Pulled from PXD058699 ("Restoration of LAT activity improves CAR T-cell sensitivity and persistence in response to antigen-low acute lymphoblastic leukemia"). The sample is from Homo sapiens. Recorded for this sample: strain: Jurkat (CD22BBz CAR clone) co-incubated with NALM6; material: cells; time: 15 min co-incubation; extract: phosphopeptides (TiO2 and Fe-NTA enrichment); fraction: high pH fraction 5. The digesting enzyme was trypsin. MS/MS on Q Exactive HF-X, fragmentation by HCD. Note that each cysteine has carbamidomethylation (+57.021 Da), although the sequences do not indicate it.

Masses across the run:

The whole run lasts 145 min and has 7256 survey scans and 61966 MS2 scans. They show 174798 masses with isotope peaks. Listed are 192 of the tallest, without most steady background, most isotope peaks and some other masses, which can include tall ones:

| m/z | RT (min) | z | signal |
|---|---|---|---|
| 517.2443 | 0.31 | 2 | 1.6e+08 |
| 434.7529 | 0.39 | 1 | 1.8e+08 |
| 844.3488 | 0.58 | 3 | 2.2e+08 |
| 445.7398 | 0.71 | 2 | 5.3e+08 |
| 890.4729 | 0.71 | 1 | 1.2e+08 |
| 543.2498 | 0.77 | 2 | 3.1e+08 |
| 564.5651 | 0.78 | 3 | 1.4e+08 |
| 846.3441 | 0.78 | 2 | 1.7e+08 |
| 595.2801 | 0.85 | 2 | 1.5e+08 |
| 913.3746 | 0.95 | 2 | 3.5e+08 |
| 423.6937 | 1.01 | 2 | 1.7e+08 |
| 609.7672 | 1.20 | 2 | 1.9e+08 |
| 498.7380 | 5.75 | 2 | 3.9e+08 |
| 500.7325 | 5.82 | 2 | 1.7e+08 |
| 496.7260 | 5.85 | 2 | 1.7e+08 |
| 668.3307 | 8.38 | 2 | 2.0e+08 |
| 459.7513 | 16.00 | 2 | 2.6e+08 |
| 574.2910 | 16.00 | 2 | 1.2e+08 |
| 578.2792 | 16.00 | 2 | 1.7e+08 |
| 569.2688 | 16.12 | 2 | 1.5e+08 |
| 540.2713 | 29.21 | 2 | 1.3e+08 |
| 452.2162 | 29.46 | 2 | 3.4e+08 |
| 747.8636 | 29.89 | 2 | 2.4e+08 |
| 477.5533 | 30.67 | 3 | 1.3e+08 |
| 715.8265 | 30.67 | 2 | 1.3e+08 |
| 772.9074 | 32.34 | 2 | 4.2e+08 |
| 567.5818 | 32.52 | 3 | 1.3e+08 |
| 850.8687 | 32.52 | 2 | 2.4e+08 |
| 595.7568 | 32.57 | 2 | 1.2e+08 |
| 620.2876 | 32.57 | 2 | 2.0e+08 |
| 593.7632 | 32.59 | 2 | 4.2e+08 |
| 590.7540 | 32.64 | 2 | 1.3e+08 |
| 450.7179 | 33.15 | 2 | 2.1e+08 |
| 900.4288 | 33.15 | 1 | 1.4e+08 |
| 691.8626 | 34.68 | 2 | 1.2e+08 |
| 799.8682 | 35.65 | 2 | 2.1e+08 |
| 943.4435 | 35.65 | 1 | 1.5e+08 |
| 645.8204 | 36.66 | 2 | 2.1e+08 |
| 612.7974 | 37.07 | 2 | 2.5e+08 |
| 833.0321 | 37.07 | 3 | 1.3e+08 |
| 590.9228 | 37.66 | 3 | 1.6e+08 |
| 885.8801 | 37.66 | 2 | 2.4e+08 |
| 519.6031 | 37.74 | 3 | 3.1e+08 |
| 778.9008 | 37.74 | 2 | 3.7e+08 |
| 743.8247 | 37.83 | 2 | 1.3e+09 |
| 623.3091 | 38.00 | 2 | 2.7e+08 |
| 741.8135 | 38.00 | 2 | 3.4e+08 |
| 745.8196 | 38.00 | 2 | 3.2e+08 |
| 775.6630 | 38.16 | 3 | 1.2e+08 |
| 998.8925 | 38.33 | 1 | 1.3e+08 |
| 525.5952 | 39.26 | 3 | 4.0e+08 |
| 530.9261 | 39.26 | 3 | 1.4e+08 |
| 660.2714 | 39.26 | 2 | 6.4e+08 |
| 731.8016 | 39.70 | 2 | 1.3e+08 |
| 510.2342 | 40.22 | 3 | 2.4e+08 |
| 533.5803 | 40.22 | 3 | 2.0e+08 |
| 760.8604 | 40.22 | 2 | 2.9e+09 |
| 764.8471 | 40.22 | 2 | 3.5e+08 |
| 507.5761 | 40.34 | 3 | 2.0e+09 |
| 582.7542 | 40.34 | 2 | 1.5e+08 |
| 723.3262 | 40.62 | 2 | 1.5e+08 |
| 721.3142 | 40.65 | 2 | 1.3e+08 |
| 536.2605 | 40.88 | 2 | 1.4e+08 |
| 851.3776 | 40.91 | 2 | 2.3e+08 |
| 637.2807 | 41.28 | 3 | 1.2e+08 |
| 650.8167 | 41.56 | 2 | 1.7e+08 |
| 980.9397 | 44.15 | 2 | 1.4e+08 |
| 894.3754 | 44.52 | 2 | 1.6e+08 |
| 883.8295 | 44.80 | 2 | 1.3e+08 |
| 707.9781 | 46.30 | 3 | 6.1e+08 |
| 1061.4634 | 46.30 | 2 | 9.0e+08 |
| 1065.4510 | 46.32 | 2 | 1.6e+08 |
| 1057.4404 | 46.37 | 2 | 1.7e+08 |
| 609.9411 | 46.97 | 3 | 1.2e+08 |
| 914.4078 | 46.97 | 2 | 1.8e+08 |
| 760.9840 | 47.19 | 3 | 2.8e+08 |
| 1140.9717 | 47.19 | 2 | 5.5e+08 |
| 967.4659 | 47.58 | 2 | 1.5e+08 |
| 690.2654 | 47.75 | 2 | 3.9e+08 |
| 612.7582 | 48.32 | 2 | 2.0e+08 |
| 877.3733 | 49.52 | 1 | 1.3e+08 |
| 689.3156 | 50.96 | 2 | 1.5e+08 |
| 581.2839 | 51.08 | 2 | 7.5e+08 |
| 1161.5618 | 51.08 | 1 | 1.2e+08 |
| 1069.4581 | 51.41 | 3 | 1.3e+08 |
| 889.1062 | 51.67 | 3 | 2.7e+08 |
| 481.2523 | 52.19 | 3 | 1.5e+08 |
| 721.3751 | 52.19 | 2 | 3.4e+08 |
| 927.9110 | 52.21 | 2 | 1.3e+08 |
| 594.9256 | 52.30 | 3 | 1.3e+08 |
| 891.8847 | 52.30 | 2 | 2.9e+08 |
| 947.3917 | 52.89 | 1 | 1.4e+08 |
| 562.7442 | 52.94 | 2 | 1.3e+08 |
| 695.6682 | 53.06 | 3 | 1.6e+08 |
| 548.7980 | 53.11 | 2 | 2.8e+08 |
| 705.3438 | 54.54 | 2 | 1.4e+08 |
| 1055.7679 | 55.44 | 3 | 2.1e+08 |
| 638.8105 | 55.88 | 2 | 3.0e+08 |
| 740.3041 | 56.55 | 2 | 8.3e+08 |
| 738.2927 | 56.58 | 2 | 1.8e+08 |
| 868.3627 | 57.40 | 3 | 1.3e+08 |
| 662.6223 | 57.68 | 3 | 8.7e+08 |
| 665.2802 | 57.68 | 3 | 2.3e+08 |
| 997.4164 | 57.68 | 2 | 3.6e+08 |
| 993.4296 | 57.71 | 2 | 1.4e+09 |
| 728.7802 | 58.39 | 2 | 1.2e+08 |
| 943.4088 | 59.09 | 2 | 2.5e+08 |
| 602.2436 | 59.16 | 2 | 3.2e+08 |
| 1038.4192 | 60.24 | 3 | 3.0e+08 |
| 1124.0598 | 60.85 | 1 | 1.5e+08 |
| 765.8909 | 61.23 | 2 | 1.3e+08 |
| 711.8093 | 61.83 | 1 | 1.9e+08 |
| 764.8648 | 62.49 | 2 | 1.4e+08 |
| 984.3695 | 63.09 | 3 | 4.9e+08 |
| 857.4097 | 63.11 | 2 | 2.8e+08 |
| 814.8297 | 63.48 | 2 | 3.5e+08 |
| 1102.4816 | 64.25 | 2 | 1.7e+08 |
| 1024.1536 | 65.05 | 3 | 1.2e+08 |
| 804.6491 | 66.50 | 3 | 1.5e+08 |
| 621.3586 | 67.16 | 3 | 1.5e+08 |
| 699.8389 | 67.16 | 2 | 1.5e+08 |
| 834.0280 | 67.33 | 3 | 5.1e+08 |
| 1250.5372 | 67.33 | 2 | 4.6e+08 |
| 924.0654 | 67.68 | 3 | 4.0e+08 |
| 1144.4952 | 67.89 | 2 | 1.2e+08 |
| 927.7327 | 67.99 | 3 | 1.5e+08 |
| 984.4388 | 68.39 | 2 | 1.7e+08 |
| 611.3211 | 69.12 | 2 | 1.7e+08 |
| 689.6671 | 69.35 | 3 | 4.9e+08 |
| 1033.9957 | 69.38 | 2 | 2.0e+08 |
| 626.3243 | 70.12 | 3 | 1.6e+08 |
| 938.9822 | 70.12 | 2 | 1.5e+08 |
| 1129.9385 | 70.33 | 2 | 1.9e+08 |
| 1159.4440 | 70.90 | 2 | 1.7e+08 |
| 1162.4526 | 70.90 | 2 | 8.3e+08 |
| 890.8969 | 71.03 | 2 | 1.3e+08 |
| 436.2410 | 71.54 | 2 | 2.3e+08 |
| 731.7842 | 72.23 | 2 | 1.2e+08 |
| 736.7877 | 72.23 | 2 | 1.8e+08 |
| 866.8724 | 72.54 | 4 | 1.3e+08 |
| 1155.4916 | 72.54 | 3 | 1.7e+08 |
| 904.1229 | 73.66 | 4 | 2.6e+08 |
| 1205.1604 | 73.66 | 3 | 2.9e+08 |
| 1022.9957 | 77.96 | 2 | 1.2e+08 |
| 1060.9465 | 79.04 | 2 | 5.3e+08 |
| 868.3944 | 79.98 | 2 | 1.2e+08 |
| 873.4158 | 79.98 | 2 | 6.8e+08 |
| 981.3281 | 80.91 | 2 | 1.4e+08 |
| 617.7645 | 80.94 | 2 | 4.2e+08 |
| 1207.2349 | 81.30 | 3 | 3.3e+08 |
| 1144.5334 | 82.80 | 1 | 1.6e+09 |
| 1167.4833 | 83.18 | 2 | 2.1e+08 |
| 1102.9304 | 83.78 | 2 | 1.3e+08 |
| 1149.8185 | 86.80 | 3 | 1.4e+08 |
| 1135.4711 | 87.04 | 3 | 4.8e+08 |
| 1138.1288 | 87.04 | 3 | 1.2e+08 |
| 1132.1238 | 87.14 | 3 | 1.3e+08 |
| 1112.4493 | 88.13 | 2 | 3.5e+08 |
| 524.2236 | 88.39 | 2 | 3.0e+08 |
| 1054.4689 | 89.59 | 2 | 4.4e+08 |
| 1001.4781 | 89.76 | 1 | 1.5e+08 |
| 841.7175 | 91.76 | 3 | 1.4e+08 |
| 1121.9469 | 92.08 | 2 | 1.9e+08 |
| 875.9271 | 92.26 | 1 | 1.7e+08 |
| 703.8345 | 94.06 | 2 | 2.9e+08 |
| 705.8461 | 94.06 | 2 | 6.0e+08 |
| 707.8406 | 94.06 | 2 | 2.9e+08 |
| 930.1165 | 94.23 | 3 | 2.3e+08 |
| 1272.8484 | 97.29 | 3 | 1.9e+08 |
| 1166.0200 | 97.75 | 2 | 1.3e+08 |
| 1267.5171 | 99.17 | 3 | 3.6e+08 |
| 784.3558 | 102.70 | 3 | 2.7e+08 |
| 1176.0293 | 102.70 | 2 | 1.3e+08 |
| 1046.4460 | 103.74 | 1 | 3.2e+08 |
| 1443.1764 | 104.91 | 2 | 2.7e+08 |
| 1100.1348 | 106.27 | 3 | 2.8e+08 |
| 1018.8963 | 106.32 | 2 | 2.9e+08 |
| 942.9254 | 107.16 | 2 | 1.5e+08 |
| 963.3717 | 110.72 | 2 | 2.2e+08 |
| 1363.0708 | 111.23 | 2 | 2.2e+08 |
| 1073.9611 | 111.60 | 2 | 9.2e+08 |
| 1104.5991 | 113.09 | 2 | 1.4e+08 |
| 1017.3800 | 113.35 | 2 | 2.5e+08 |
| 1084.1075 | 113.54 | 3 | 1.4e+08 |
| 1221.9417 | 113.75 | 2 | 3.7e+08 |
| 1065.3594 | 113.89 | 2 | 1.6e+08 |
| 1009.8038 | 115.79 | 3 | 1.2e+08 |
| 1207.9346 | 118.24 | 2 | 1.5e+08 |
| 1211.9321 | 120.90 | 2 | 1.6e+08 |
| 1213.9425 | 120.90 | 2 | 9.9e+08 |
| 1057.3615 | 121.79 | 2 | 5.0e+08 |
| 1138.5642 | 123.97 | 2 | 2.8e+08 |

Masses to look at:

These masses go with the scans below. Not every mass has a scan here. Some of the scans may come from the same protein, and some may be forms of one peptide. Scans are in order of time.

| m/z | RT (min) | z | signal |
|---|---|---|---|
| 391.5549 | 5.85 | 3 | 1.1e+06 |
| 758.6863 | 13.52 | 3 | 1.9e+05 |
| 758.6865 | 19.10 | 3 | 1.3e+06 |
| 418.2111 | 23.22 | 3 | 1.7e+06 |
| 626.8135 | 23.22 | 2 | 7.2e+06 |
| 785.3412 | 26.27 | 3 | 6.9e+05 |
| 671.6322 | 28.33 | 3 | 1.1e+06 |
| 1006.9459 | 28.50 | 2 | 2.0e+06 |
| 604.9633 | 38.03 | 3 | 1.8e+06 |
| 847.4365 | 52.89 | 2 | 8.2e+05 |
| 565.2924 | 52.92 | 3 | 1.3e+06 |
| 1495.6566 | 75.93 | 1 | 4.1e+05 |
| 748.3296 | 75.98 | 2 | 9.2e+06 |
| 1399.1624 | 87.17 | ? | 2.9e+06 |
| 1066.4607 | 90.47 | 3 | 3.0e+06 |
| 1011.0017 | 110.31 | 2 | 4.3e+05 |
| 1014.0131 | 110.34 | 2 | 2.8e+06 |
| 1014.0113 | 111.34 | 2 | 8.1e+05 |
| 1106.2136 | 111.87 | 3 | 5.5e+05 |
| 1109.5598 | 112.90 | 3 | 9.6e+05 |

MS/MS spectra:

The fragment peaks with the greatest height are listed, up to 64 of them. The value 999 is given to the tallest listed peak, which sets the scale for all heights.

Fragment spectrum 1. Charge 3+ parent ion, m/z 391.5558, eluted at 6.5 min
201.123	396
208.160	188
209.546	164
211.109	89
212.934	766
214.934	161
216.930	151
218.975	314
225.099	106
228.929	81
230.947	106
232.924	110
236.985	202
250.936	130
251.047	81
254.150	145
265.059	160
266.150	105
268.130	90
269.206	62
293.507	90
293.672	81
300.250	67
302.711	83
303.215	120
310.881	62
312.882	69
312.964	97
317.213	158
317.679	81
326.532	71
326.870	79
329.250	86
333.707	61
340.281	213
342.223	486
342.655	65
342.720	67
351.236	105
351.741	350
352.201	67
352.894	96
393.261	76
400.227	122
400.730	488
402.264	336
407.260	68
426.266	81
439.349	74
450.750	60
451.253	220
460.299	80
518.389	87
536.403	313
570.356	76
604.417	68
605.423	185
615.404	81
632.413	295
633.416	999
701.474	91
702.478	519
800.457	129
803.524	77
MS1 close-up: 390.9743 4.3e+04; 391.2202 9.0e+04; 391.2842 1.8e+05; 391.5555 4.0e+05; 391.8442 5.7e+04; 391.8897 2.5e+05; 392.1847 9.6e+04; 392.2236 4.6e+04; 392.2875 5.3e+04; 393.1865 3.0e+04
What each peak is:
208.160	y2
340.281	y3
439.349	y4
536.403	y5
352.201	y6++
800.457	y7
400.730	y7++
451.253	y8++
605.423	y6-H3PO4
303.215	y6-H3PO4++
702.478	y7-H3PO4
351.741	y7-H3PO4++
803.524	y8-H3PO4
402.264	y8-H3PO4++
254.150	b3-H2O
329.250	internal PVK(+4)
Call: ATVTPS(ph)PVK(+4)GK(+4)
Conf.: 0.99

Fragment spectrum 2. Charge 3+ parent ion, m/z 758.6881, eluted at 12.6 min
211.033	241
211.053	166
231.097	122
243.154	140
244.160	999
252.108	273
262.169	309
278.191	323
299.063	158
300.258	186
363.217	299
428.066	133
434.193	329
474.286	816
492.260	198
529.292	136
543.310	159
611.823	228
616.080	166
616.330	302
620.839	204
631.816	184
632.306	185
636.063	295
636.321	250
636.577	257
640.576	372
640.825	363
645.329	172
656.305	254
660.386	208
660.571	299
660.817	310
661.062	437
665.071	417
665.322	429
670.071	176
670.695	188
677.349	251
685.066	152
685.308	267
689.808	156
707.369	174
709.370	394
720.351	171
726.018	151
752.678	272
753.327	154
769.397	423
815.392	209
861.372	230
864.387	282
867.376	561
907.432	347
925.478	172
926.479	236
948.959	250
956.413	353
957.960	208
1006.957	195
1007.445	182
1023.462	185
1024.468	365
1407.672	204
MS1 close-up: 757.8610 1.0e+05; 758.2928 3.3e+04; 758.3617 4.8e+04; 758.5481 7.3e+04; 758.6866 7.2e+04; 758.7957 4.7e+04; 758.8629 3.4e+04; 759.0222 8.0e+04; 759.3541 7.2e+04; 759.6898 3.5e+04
What each peak is:
474.286	y4
867.376	y7
434.193	y7++
864.387	y14++
956.413	y16++
262.169	b2
363.217	b3
1407.672	b12
543.310	y5-H3PO4
769.397	y7-H3PO4
815.392	y14-H3PO4++
907.432	y16-H3PO4++
957.960	y17-H3PO4++
244.160	b2-H2O
529.292	b5-H2O
948.959	b17-H3PO4++
726.018	precursor-H3PO4+++
752.678	precursor-H2O+++
Call: EK(+4)TPSPK(+4)EEDEEPES(ph)PPEK(+4)
Conf.: 0.90

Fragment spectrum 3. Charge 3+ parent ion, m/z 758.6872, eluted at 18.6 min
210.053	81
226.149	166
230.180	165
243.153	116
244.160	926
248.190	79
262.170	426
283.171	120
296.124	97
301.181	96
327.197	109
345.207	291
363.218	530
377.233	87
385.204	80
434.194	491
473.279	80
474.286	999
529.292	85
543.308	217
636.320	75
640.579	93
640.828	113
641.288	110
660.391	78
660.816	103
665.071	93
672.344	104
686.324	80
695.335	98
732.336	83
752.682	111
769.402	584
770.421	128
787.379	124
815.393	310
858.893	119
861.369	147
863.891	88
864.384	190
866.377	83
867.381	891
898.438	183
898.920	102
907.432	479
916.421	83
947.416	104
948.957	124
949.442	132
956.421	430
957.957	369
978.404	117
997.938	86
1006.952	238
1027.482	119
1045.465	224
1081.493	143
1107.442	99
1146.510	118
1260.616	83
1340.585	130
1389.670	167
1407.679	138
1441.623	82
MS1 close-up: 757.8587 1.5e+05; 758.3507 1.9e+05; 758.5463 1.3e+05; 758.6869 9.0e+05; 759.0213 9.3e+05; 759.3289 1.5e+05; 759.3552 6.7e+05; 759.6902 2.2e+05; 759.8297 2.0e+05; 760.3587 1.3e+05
The same precursor as scan 2, but 6 min later. Recurring here: scan 2's b2, b3, b12, y4, y7, y7++, y14++ and y16++.
What each peak is:
377.233	y3
474.286	y4
641.288	y5
867.381	y7
434.194	y7++
864.384	y14++
956.421	y16++
1006.952	y17++
262.170	b2
363.218	b3
1407.679	b12
997.938	b17++
543.308	y5-H3PO4
672.344	y6-H3PO4
769.402	y7-H3PO4
385.204	y7-H3PO4++
898.438	y8-H3PO4
978.404	y8-H2O
1027.482	y9-H3PO4
815.393	y14-H3PO4++
907.432	y16-H3PO4++
947.416	y16-H2O++
957.957	y17-H3PO4++
244.160	b2-H2O
345.207	b3-H2O
529.292	b5-H2O
1260.616	b11-H2O
1389.670	b12-H2O
695.335	b12-H2O++
948.957	b17-H3PO4++
752.682	precursor-H2O+++
230.180	internal PK(+4)
732.336	internal PK(+4)EEDE
Call: EK(+4)TPSPK(+4)EEDEEPES(ph)PPEK(+4)
Conf.: 0.99

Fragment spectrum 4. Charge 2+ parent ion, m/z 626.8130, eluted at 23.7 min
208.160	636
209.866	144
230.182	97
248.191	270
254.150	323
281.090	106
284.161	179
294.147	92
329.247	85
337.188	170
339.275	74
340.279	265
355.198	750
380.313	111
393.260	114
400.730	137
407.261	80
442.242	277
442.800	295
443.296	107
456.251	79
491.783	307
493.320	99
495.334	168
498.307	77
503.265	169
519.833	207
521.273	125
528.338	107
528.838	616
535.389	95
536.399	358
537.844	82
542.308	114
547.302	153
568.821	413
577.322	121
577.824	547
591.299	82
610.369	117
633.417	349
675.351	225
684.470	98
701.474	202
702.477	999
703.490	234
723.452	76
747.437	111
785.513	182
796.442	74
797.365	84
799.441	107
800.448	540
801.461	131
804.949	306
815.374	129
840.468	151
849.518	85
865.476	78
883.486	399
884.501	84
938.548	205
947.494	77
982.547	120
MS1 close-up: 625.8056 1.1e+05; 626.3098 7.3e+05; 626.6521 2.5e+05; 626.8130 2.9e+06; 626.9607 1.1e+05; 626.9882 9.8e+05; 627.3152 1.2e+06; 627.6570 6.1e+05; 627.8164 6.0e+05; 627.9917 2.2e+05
Compared with scan 1, the neutral mass is about 79.97 Da heavier. Shared peaks include that scan's y2, y3, y5, y7 and y7++.
What each peak is:
208.160	y2
340.279	y3
536.399	y5
800.448	y7
400.730	y7++
591.299	y10++
702.477	y7-H3PO4
883.486	y8-H3PO4
442.242	y8-H3PO4++
982.547	y9-H3PO4
491.783	y9-H3PO4++
542.308	y10-H3PO4++
254.150	b3-H2O
355.198	b4-H3PO4
815.374	b8-H3PO4
947.494	b9-H3PO4
577.824	precursor-H3PO4++
281.090	internal VT(ph)
329.247	internal PVK(+4)
Call: ATVT(ph)PS(ph)PVK(+4)GK(+4)
Conf.: 0.99

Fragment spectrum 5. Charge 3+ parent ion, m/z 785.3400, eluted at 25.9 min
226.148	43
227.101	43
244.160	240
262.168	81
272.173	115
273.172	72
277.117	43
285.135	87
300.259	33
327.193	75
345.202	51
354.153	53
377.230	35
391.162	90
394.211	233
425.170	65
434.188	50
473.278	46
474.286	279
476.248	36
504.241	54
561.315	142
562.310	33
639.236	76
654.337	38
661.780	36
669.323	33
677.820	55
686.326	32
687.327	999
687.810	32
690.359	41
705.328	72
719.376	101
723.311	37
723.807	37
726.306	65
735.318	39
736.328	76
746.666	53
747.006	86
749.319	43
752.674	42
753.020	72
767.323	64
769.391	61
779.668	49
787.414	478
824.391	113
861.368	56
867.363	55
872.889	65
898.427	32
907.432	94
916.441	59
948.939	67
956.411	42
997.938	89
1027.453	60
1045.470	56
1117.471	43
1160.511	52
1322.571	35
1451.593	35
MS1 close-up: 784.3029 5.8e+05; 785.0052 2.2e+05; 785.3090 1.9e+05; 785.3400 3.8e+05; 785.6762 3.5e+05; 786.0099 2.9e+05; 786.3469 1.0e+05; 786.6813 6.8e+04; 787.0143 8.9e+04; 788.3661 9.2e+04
Compared with scan 2, this peptide measures about 79.96 Da heavier. The peaks in common include that scan's b2, y4 and y16++.
What each peak is:
377.230	y3
474.286	y4
561.315	y5
690.359	y6
787.414	y7
394.211	y7++
916.441	y8
1160.511	y10
824.391	y14++
956.411	y16++
262.168	b2
769.391	y7-H2O
898.427	y8-H2O
907.432	y16-H3PO4++
997.938	y17-H3PO4++
244.160	b2-H2O
345.202	b3-H3PO4
425.170	b3-H2O
735.318	b12-H3PO4++
752.674	precursor-H3PO4+++
779.668	precursor-NH3+++
227.101	internal EP
Call: EK(+4)T(ph)PS(ph)PK(+4)EEDEEPESPPEK(+4)
Conf.: 0.99

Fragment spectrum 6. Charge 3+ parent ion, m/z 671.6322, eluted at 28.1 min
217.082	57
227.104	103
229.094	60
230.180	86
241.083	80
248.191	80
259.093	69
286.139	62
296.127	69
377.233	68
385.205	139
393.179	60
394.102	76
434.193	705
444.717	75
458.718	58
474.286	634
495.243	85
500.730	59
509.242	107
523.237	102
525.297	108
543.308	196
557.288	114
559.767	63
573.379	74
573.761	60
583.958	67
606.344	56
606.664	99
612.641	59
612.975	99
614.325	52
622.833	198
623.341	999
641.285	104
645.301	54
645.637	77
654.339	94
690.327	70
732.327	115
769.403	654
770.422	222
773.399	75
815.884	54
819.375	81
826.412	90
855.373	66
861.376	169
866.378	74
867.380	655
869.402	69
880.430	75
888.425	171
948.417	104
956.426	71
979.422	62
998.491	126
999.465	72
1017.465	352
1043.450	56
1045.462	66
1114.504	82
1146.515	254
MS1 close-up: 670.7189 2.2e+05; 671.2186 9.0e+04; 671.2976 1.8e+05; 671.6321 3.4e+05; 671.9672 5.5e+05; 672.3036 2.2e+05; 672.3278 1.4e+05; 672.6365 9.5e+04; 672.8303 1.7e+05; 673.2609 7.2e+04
Against scan 3, the neutral mass is about 261.16 Da lighter. The peaks in common include that scan's y3, y4, y5, y7, y7++ and y16++. Moved by the same mass: scan 3's b12 to 1146.515 (b10 here).
What each peak is:
377.233	y3
474.286	y4
641.285	y5
867.380	y7
434.193	y7++
956.426	y16++
286.139	b3
773.399	b7
888.425	b8
444.717	b8++
1017.465	b9
509.242	b9++
1146.515	b10
573.761	b10++
543.308	y5-H3PO4
769.403	y7-H3PO4
385.205	y7-H3PO4++
855.373	y14-H2O++
999.465	b9-H2O
500.730	b9-NH3++
227.104	internal EP
230.180	internal PK(+4)
241.083	internal EE-H2O
259.093	internal EE
394.102	internal PES(ph)
Call: TPSPK(+4)EEDEEPES(ph)PPEK(+4)
Conf.: 0.99

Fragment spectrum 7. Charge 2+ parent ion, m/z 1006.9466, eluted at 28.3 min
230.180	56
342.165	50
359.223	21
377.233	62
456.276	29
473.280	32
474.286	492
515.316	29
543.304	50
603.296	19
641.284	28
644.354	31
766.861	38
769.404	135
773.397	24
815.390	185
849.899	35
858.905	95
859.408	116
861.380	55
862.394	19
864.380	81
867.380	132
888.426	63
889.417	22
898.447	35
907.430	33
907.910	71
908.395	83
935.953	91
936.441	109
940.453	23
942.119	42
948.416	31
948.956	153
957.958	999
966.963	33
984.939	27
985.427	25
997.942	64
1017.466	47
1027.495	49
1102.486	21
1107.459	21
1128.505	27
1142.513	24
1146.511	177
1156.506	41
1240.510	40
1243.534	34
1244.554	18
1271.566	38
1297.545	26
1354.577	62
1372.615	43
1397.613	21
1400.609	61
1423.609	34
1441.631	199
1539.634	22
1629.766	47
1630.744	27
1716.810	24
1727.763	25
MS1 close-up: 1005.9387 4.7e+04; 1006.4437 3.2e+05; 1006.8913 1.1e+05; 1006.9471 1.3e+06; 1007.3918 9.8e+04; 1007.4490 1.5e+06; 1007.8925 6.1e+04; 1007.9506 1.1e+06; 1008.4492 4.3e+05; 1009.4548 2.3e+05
The same neutral mass as scan 6, in a different charge state and at about the same time. Shared peaks include scan 6's b7, b8, b9, b10, y3, y4, y5 and y7.
What each peak is:
377.233	y3
474.286	y4
641.284	y5
867.380	y7
1240.510	y10
1727.763	y14
864.380	y14++
907.910	y15++
515.316	b5
644.354	b6
773.397	b7
888.426	b8
1017.466	b9
1146.511	b10
1372.615	b12
359.223	y3-H2O
456.276	y4-H2O
543.304	y5-H3PO4
769.404	y7-H3PO4
898.447	y8-H3PO4
1027.495	y9-H3PO4
1107.459	y9-H2O
1142.513	y10-H3PO4
1271.566	y11-H3PO4
1400.609	y12-H3PO4
766.861	y13-H3PO4++
1629.766	y14-H3PO4
815.390	y14-H3PO4++
1716.810	y15-H3PO4
858.905	y15-H3PO4++
907.430	y16-H3PO4++
1128.505	b10-H2O
1354.577	b12-H2O
1441.631	b13-H3PO4
957.958	precursor-H3PO4++
997.942	precursor-H2O++
230.180	internal PK(+4)
603.296	internal PK(+4)EED
859.408	y15-H3PO4++ isotope
Call: TPSPK(+4)EEDEEPES(ph)PPEK(+4)
Conf.: 0.99

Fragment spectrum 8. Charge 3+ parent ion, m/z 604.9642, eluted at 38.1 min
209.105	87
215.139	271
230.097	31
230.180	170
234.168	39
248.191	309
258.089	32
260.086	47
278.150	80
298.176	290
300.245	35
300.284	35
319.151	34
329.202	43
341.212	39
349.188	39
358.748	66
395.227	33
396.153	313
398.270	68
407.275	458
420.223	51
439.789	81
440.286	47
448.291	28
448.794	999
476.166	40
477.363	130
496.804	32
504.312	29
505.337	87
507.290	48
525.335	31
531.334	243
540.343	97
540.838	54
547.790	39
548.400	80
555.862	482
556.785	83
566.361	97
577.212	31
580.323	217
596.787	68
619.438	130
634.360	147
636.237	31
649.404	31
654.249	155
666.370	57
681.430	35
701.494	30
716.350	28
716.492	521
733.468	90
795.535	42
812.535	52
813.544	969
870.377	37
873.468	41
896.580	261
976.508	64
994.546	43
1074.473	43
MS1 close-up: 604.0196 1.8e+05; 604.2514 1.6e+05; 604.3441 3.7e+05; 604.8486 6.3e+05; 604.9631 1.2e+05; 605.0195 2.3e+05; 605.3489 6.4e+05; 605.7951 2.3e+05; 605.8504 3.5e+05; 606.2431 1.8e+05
What each peak is:
733.468	y7
580.323	y10++
209.105	b2
654.249	b6
531.334	y10-H3PO4++
319.151	b3-H2O
636.237	b6-H2O
Call: HAQDSDPR(+6)S(ph)PTLGIAR(+6)
Conf.: 0.30

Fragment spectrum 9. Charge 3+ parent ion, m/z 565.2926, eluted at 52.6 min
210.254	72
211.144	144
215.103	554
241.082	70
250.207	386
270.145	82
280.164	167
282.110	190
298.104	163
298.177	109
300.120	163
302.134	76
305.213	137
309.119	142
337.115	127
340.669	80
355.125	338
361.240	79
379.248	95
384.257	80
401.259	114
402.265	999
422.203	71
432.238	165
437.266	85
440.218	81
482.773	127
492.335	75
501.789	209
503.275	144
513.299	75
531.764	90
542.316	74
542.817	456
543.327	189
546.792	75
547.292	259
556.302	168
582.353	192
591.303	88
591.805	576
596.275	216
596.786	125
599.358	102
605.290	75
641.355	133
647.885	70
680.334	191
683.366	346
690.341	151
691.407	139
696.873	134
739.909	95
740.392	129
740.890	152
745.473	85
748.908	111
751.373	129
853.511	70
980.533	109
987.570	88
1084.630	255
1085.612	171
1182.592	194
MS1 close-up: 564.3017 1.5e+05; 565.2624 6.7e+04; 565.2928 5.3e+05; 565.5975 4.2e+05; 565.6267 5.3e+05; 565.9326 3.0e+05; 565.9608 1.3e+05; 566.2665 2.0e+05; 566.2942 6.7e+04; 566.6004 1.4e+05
What each peak is:
305.213	y3
402.265	y4
680.334	y6
340.669	y6++
751.373	y7
1182.592	y11
591.805	y11++
696.873	y13++
740.392	y14++
215.103	b2
302.134	b3
556.302	b11++
384.257	y4-H2O
582.353	y6-H3PO4
987.570	y10-H3PO4
1084.630	y11-H3PO4
542.817	y11-H3PO4++
599.358	y12-H3PO4++
647.885	y13-H3PO4++
691.407	y14-H3PO4++
748.908	y15-H3PO4++
547.292	b11-H2O++
211.144	internal PL
280.164	internal SPL-H2O
282.110	internal DSP-H2O
298.177	internal SPL
300.120	internal DSP
432.238	internal PSDK(+4)
503.275	internal PSDK(+4)A
740.890	y14++ isotope
Call: VDSPLPSDK(+4)APT(ph)PPGK(+4)
Conf.: 0.99

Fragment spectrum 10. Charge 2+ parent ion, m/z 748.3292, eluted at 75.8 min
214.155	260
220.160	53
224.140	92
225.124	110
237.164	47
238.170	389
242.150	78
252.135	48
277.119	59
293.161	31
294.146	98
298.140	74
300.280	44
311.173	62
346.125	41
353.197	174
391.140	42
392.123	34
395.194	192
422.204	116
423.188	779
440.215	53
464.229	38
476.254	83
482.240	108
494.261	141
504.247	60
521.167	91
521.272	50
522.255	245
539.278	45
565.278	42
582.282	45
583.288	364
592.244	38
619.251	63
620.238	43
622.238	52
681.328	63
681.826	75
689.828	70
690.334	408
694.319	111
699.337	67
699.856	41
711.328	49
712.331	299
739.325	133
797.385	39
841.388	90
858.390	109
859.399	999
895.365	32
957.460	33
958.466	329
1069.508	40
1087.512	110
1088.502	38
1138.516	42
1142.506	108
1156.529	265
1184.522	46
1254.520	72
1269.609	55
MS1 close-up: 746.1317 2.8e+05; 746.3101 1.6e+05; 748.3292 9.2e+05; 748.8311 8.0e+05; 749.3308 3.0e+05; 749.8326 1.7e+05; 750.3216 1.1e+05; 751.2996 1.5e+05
What each peak is:
238.170	y2
353.197	y3
482.240	y4
583.288	y5
712.331	y6
859.399	y7
958.466	y8
1087.512	y9
1254.520	y10
242.150	b2
220.160	y2-H2O
464.229	y4-H2O
565.278	y5-H2O
694.319	y6-H2O
841.388	y7-H2O
1069.508	y9-H2O
1156.529	y10-H3PO4
1269.609	y11-H3PO4
224.140	b2-H2O
225.124	b2-NH3
311.173	b3-H3PO4
391.140	b3-H2O
392.123	b3-NH3
440.215	b4-H3PO4
521.167	b4-NH3
539.278	b5-H3PO4
619.251	b5-H2O
620.238	b5-NH3
895.365	b7-H2O
214.155	a2
699.337	precursor-H3PO4++
739.325	precursor-H2O++
277.119	internal FE
346.125	internal TED
Call: QLS(ph)EVFETEDSK(+4)
Conf.: 0.99

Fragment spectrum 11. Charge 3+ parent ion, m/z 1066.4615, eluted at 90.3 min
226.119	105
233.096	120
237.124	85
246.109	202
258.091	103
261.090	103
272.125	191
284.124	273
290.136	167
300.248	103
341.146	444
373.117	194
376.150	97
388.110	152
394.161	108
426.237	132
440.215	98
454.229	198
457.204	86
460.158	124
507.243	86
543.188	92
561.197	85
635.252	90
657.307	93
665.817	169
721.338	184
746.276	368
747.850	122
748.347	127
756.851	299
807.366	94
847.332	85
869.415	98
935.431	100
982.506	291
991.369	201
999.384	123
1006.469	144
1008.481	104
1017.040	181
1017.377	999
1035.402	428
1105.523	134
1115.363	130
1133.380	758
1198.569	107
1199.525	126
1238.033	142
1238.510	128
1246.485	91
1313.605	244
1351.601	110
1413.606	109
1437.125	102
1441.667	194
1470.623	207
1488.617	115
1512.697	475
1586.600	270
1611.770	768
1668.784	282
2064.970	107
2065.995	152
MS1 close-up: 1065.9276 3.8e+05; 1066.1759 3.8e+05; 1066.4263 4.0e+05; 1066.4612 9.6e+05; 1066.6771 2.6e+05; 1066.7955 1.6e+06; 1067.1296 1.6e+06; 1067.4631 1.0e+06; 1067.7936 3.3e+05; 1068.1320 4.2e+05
What each peak is:
388.110	y3
1133.380	y10
1246.485	y11
1586.600	y15
394.161	b3
507.243	b4
869.415	b8
982.506	b9
1198.569	b11
1313.605	b12
657.307	b12++
1441.667	b13
721.338	b13++
1512.697	b14
756.851	b14++
1611.770	b15
1668.784	b16
2064.970	b20
290.136	y3-H3PO4
1035.402	y10-H3PO4
1115.363	y10-H2O
1488.617	y15-H3PO4
376.150	b3-H2O
747.850	b14-H2O++
748.347	b14-NH3++
237.124	a2
226.119	internal GPA
246.109	internal STG
258.091	internal PC
284.124	internal PAD
341.146	internal GPAD
373.117	internal PCD
561.197	internal PCDST
Call: YTELPHGAISEDQAVGPADIPCDSTGQTS(ph)T
Conf.: 0.50
Close rivals: YTELPHGAISEDQAVGPADIPCDSTGQT(ph)ST [0.30]

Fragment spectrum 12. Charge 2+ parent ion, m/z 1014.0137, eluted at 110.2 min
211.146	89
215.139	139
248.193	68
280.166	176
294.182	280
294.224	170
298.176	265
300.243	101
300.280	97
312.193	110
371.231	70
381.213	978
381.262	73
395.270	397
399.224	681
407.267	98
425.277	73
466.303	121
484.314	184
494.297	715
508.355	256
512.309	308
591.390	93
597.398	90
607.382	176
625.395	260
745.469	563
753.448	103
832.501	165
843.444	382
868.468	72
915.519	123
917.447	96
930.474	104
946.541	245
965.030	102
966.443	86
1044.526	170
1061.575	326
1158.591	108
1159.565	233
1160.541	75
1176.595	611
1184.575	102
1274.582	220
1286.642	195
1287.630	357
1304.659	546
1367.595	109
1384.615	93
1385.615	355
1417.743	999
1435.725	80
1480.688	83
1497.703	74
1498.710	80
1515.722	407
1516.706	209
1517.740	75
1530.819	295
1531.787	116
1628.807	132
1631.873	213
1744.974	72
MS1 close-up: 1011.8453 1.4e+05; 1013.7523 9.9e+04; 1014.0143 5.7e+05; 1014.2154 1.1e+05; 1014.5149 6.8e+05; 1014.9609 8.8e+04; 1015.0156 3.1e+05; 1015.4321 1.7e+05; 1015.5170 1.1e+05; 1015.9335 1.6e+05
What each peak is:
294.224	y2
395.270	y3
508.355	y4
843.444	y7
930.474	y8
1044.526	y9
1159.565	y10
1274.582	y11
1515.722	y13
1628.807	y14
298.176	b3
399.224	b4
512.309	b5
625.395	b6
753.448	b7
868.468	b8
1184.575	b11
591.390	y5-H3PO4
745.469	y7-H3PO4
832.501	y8-H3PO4
946.541	y9-H3PO4
1061.575	y10-H3PO4
1176.595	y11-H3PO4
1304.659	y12-H3PO4
1384.615	y12-H2O
1385.615	y12-NH3
1417.743	y13-H3PO4
1497.703	y13-H2O
1498.710	y13-NH3
1530.819	y14-H3PO4
1631.873	y15-H3PO4
1744.974	y16-H3PO4
280.166	b3-H2O
381.213	b4-H2O
494.297	b5-H2O
607.382	b6-H2O
371.231	a4
484.314	a5
597.398	a6
965.030	precursor-H3PO4++
211.146	internal PL
215.139	internal LT
294.182	internal PLT-H2O
312.193	internal PLT
425.277	internal PLTI
Call: SPLTILQDDNSPGT(ph)LTLR(+6)
Conf.: 0.98

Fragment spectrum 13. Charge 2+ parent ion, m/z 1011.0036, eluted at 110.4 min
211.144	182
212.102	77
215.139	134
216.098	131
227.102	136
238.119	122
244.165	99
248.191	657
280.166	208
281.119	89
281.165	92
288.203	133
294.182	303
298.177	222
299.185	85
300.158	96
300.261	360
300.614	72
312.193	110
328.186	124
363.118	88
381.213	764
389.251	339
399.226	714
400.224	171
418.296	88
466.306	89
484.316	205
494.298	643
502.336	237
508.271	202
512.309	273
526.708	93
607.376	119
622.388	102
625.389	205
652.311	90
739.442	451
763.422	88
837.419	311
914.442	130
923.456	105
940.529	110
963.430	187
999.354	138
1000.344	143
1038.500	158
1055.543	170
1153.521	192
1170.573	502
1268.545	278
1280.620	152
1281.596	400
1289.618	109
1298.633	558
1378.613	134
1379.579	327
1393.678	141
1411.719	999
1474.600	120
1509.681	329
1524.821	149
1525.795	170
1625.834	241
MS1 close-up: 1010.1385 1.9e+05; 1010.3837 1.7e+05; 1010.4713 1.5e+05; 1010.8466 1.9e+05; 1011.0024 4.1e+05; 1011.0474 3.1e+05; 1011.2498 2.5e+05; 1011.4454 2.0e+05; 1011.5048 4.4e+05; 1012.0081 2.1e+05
Relative to scan 12, this peptide measures about 6.02 Da lighter. Recurring here: that scan's b3, b4, b5 and b6. Moved by the same mass: scan 12's y2 to 288.203, y3 to 389.251, y4 to 502.336, y7 to 837.419, y9 to 1038.500.
What each peak is:
288.203	y2
389.251	y3
502.336	y4
837.419	y7
1038.500	y9
1153.521	y10
1268.545	y11
1509.681	y13
298.177	b3
399.226	b4
512.309	b5
625.389	b6
484.316	y4-H2O
739.442	y7-H3PO4
940.529	y9-H3PO4
1055.543	y10-H3PO4
1170.573	y11-H3PO4
1298.633	y12-H3PO4
1378.613	y12-H2O
1379.579	y12-NH3
1411.719	y13-H3PO4
1524.821	y14-H3PO4
1625.834	y15-H3PO4
280.166	b3-H2O
381.213	b4-H2O
494.298	b5-H2O
607.376	b6-H2O
211.144	internal PL
215.139	internal LT
294.182	internal PLT-H2O
312.193	internal PLT
Call: SPLTILQDDNSPGT(ph)LTLR
Conf.: 0.95

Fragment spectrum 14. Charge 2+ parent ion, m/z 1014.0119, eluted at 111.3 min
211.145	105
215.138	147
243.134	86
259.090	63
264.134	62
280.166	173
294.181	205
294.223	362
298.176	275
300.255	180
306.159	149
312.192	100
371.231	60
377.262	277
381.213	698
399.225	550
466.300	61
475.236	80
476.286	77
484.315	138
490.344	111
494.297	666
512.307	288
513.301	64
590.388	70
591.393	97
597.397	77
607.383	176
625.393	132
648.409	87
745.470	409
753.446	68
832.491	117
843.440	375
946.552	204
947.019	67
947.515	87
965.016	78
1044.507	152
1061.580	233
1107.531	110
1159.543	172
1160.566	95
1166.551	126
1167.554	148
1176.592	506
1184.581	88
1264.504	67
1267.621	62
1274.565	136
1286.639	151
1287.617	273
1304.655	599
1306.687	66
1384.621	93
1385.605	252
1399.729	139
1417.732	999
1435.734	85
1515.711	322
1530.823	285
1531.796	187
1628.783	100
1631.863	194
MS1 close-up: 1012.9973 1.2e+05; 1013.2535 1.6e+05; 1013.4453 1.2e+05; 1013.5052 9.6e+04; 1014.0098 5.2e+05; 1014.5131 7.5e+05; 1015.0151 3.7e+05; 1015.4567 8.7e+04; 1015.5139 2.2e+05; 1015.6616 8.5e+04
Same precursor as scan 12. A modification may sit on another residue here, which would move the fragments between the two sites. Shared peaks include that scan's b11, y2, y7, y9, y10, y11, y13 and y14.
What each peak is:
294.223	y2
475.236	y3
843.440	y7
1044.507	y9
1159.543	y10
1274.565	y11
1515.711	y13
1628.783	y14
298.176	b3
399.225	b4
512.307	b5
625.393	b6
753.446	b7
1184.581	b11
377.262	y3-H3PO4
490.344	y4-H3PO4
591.393	y5-H3PO4
648.409	y6-H3PO4
745.470	y7-H3PO4
832.491	y8-H3PO4
946.552	y9-H3PO4
1061.580	y10-H3PO4
1176.592	y11-H3PO4
1304.655	y12-H3PO4
1384.621	y12-H2O
1385.605	y12-NH3
1417.732	y13-H3PO4
1530.823	y14-H3PO4
1631.863	y15-H3PO4
280.166	b3-H2O
381.213	b4-H2O
494.297	b5-H2O
607.383	b6-H2O
1166.551	b11-H2O
1167.554	b11-NH3
371.231	a4
484.315	a5
597.397	a6
965.016	precursor-H3PO4++
211.145	internal PL
215.138	internal LT
294.181	internal PLT-H2O
312.192	internal PLT
Call: SPLTILQDDNSPGTLT(ph)LR(+6)
Conf.: 0.99

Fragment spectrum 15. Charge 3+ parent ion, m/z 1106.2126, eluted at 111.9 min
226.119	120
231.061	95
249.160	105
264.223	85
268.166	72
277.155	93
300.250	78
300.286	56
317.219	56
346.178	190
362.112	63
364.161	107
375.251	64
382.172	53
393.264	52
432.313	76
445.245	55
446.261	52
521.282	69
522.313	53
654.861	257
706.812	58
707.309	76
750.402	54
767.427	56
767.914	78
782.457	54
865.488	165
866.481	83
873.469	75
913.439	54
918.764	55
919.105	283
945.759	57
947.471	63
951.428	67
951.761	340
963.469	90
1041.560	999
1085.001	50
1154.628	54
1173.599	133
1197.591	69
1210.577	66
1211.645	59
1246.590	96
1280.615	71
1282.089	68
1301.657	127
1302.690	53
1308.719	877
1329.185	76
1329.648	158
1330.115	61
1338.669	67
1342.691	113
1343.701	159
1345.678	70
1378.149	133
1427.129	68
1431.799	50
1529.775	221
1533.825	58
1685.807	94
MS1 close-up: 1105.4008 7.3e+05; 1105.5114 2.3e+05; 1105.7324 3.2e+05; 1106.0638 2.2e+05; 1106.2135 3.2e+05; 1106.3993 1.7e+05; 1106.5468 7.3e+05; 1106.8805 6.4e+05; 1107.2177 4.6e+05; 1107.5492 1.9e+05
What each peak is:
317.219	y3
446.261	y4
873.469	y8
1041.560	y10
521.282	y10++
1154.628	y11
1308.719	y13
654.861	y13++
1533.825	y15
767.427	y15++
963.469	b9
1173.599	b11
1301.657	b12
1529.775	b14
382.172	b5-H3PO4
865.488	b9-H3PO4
1431.799	b14-H3PO4
1685.807	b16-H3PO4
226.119	internal PQ
268.166	internal PGL
Call: S(ph)PSAGILRTPIQVESS(ph)PQPGLPAGEQLEGLK
Conf.: 0.50
Close rivals: SPSAGILRT(ph)PIQVESS(ph)PQPGLPAGEQLEGLK [0.15]; S(ph)PSAGILRTPIQVES(ph)SPQPGLPAGEQLEGLK [0.10]; SPS(ph)AGILRTPIQVESS(ph)PQPGLPAGEQLEGLK [0.10]

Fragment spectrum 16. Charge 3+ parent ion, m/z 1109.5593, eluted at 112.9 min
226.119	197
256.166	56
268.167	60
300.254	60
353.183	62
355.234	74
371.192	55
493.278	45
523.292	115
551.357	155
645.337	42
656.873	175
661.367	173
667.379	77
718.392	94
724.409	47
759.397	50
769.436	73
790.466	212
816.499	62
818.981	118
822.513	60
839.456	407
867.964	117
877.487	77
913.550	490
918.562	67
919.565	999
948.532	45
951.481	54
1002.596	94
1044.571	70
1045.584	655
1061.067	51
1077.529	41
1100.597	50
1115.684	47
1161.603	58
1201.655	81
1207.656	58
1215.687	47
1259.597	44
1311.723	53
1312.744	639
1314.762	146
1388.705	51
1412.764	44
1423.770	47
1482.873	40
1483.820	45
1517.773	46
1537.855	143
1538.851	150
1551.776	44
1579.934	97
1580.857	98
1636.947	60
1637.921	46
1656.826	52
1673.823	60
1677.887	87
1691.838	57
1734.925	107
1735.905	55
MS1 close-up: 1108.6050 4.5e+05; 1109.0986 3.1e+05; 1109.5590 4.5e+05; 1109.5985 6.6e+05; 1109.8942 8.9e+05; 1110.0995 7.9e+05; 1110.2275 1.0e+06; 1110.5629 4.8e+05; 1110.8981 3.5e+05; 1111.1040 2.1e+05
What each peak is:
877.487	y8
948.532	y9
1045.584	y10
523.292	y10++
1215.687	y12
1312.744	y13
656.873	y13++
1537.855	y15
769.436	y15++
1259.597	b11
1423.770	y14-NH3
951.481	b9-H3PO4
1161.603	b11-H3PO4
645.337	b12-H3PO4++
1517.773	b14-H3PO4
759.397	b14-H3PO4++
1691.838	b16-H3PO4
226.119	internal PAG
268.167	internal PGL
353.183	internal EQL-H2O
355.234	internal AGIL
371.192	internal EQL
493.278	internal PQPGL
1538.851	y15 isotope
Call: S(ph)PSAGILR(+6)T(ph)PIQVESSPQPGLPAGEQLEGLK(+4)
Conf.: 0.55
Close rivals: S(ph)PS(ph)AGILR(+6)TPIQVESSPQPGLPAGEQLEGLK(+4) [0.30]

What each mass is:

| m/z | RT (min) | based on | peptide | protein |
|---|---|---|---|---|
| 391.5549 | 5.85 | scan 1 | ATVTPS(ph)PVK(+4)GK(+4) | NUCKS1 |
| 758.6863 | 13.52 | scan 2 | EK(+4)TPSPK(+4)EEDEEPES(ph)PPEK(+4) | NUCKS1 |
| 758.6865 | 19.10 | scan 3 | EK(+4)TPSPK(+4)EEDEEPES(ph)PPEK(+4) | NUCKS1 |
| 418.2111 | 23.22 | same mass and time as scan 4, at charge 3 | ATVT(ph)PS(ph)PVK(+4)GK(+4) | NUCKS1 |
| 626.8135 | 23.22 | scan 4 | ATVT(ph)PS(ph)PVK(+4)GK(+4) | NUCKS1 |
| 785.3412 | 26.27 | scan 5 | EK(+4)T(ph)PS(ph)PK(+4)EEDEEPESPPEK(+4) | NUCKS1 |
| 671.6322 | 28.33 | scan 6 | TPSPK(+4)EEDEEPES(ph)PPEK(+4) | NUCKS1 |
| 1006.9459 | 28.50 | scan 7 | TPSPK(+4)EEDEEPES(ph)PPEK(+4) | NUCKS1 |
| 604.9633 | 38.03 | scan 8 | HAQDSDPR(+6)S(ph)PTLGIAR(+6) (only a guess) | CDCA3, if the peptide is right |
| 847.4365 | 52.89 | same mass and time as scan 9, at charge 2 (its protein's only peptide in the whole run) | VDSPLPSDK(+4)APT(ph)PPGK(+4) | TMEM115 (rests on one peptide) |
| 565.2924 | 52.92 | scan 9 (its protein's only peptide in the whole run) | VDSPLPSDK(+4)APT(ph)PPGK(+4) | TMEM115 (rests on one peptide) |
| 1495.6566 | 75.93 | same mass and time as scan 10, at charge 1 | QLS(ph)EVFETEDSK(+4) | CDCA3 |
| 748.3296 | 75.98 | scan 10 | QLS(ph)EVFETEDSK(+4) | CDCA3 |
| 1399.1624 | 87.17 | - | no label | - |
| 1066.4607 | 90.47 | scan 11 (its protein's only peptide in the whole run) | YTELPHGAISEDQAVGPADIPCDSTGQTS(ph)T (uncertain) | DCTPP1, if the peptide is right (rests on one peptide) |
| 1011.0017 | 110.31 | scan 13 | SPLTILQDDNSPGT(ph)LTLR | CDCA3 |
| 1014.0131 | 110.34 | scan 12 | SPLTILQDDNSPGT(ph)LTLR(+6) | CDCA3 |
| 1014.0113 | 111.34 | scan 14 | SPLTILQDDNSPGTLT(ph)LR(+6) | CDCA3 |
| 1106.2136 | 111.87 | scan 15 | S(ph)PSAGILRTPIQVESS(ph)PQPGLPAGEQLEGLK (site uncertain) | CDCA3 |
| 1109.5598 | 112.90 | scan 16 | S(ph)PSAGILR(+6)T(ph)PIQVESSPQPGLPAGEQLEGLK(+4) (site uncertain) | CDCA3 |

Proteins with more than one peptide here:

- Scans 1, 2, 3, 4, 5, 6 and 7: 3 peptides of Nuclear ubiquitous casein and cyclin-dependent kinase substrate 1 (NUCKS1, Q9H1E3). These scans cover residues 176-186 and 200-218 of its 243 residues.
- Scans 10, 12, 13, 14, 15 and 16: 3 peptides of Cell division cycle-associated protein 3 (CDCA3, Q99618). These scans cover residues 29-59, 92-103 and 199-216 of its 268 residues. Scan 8 may belong here too.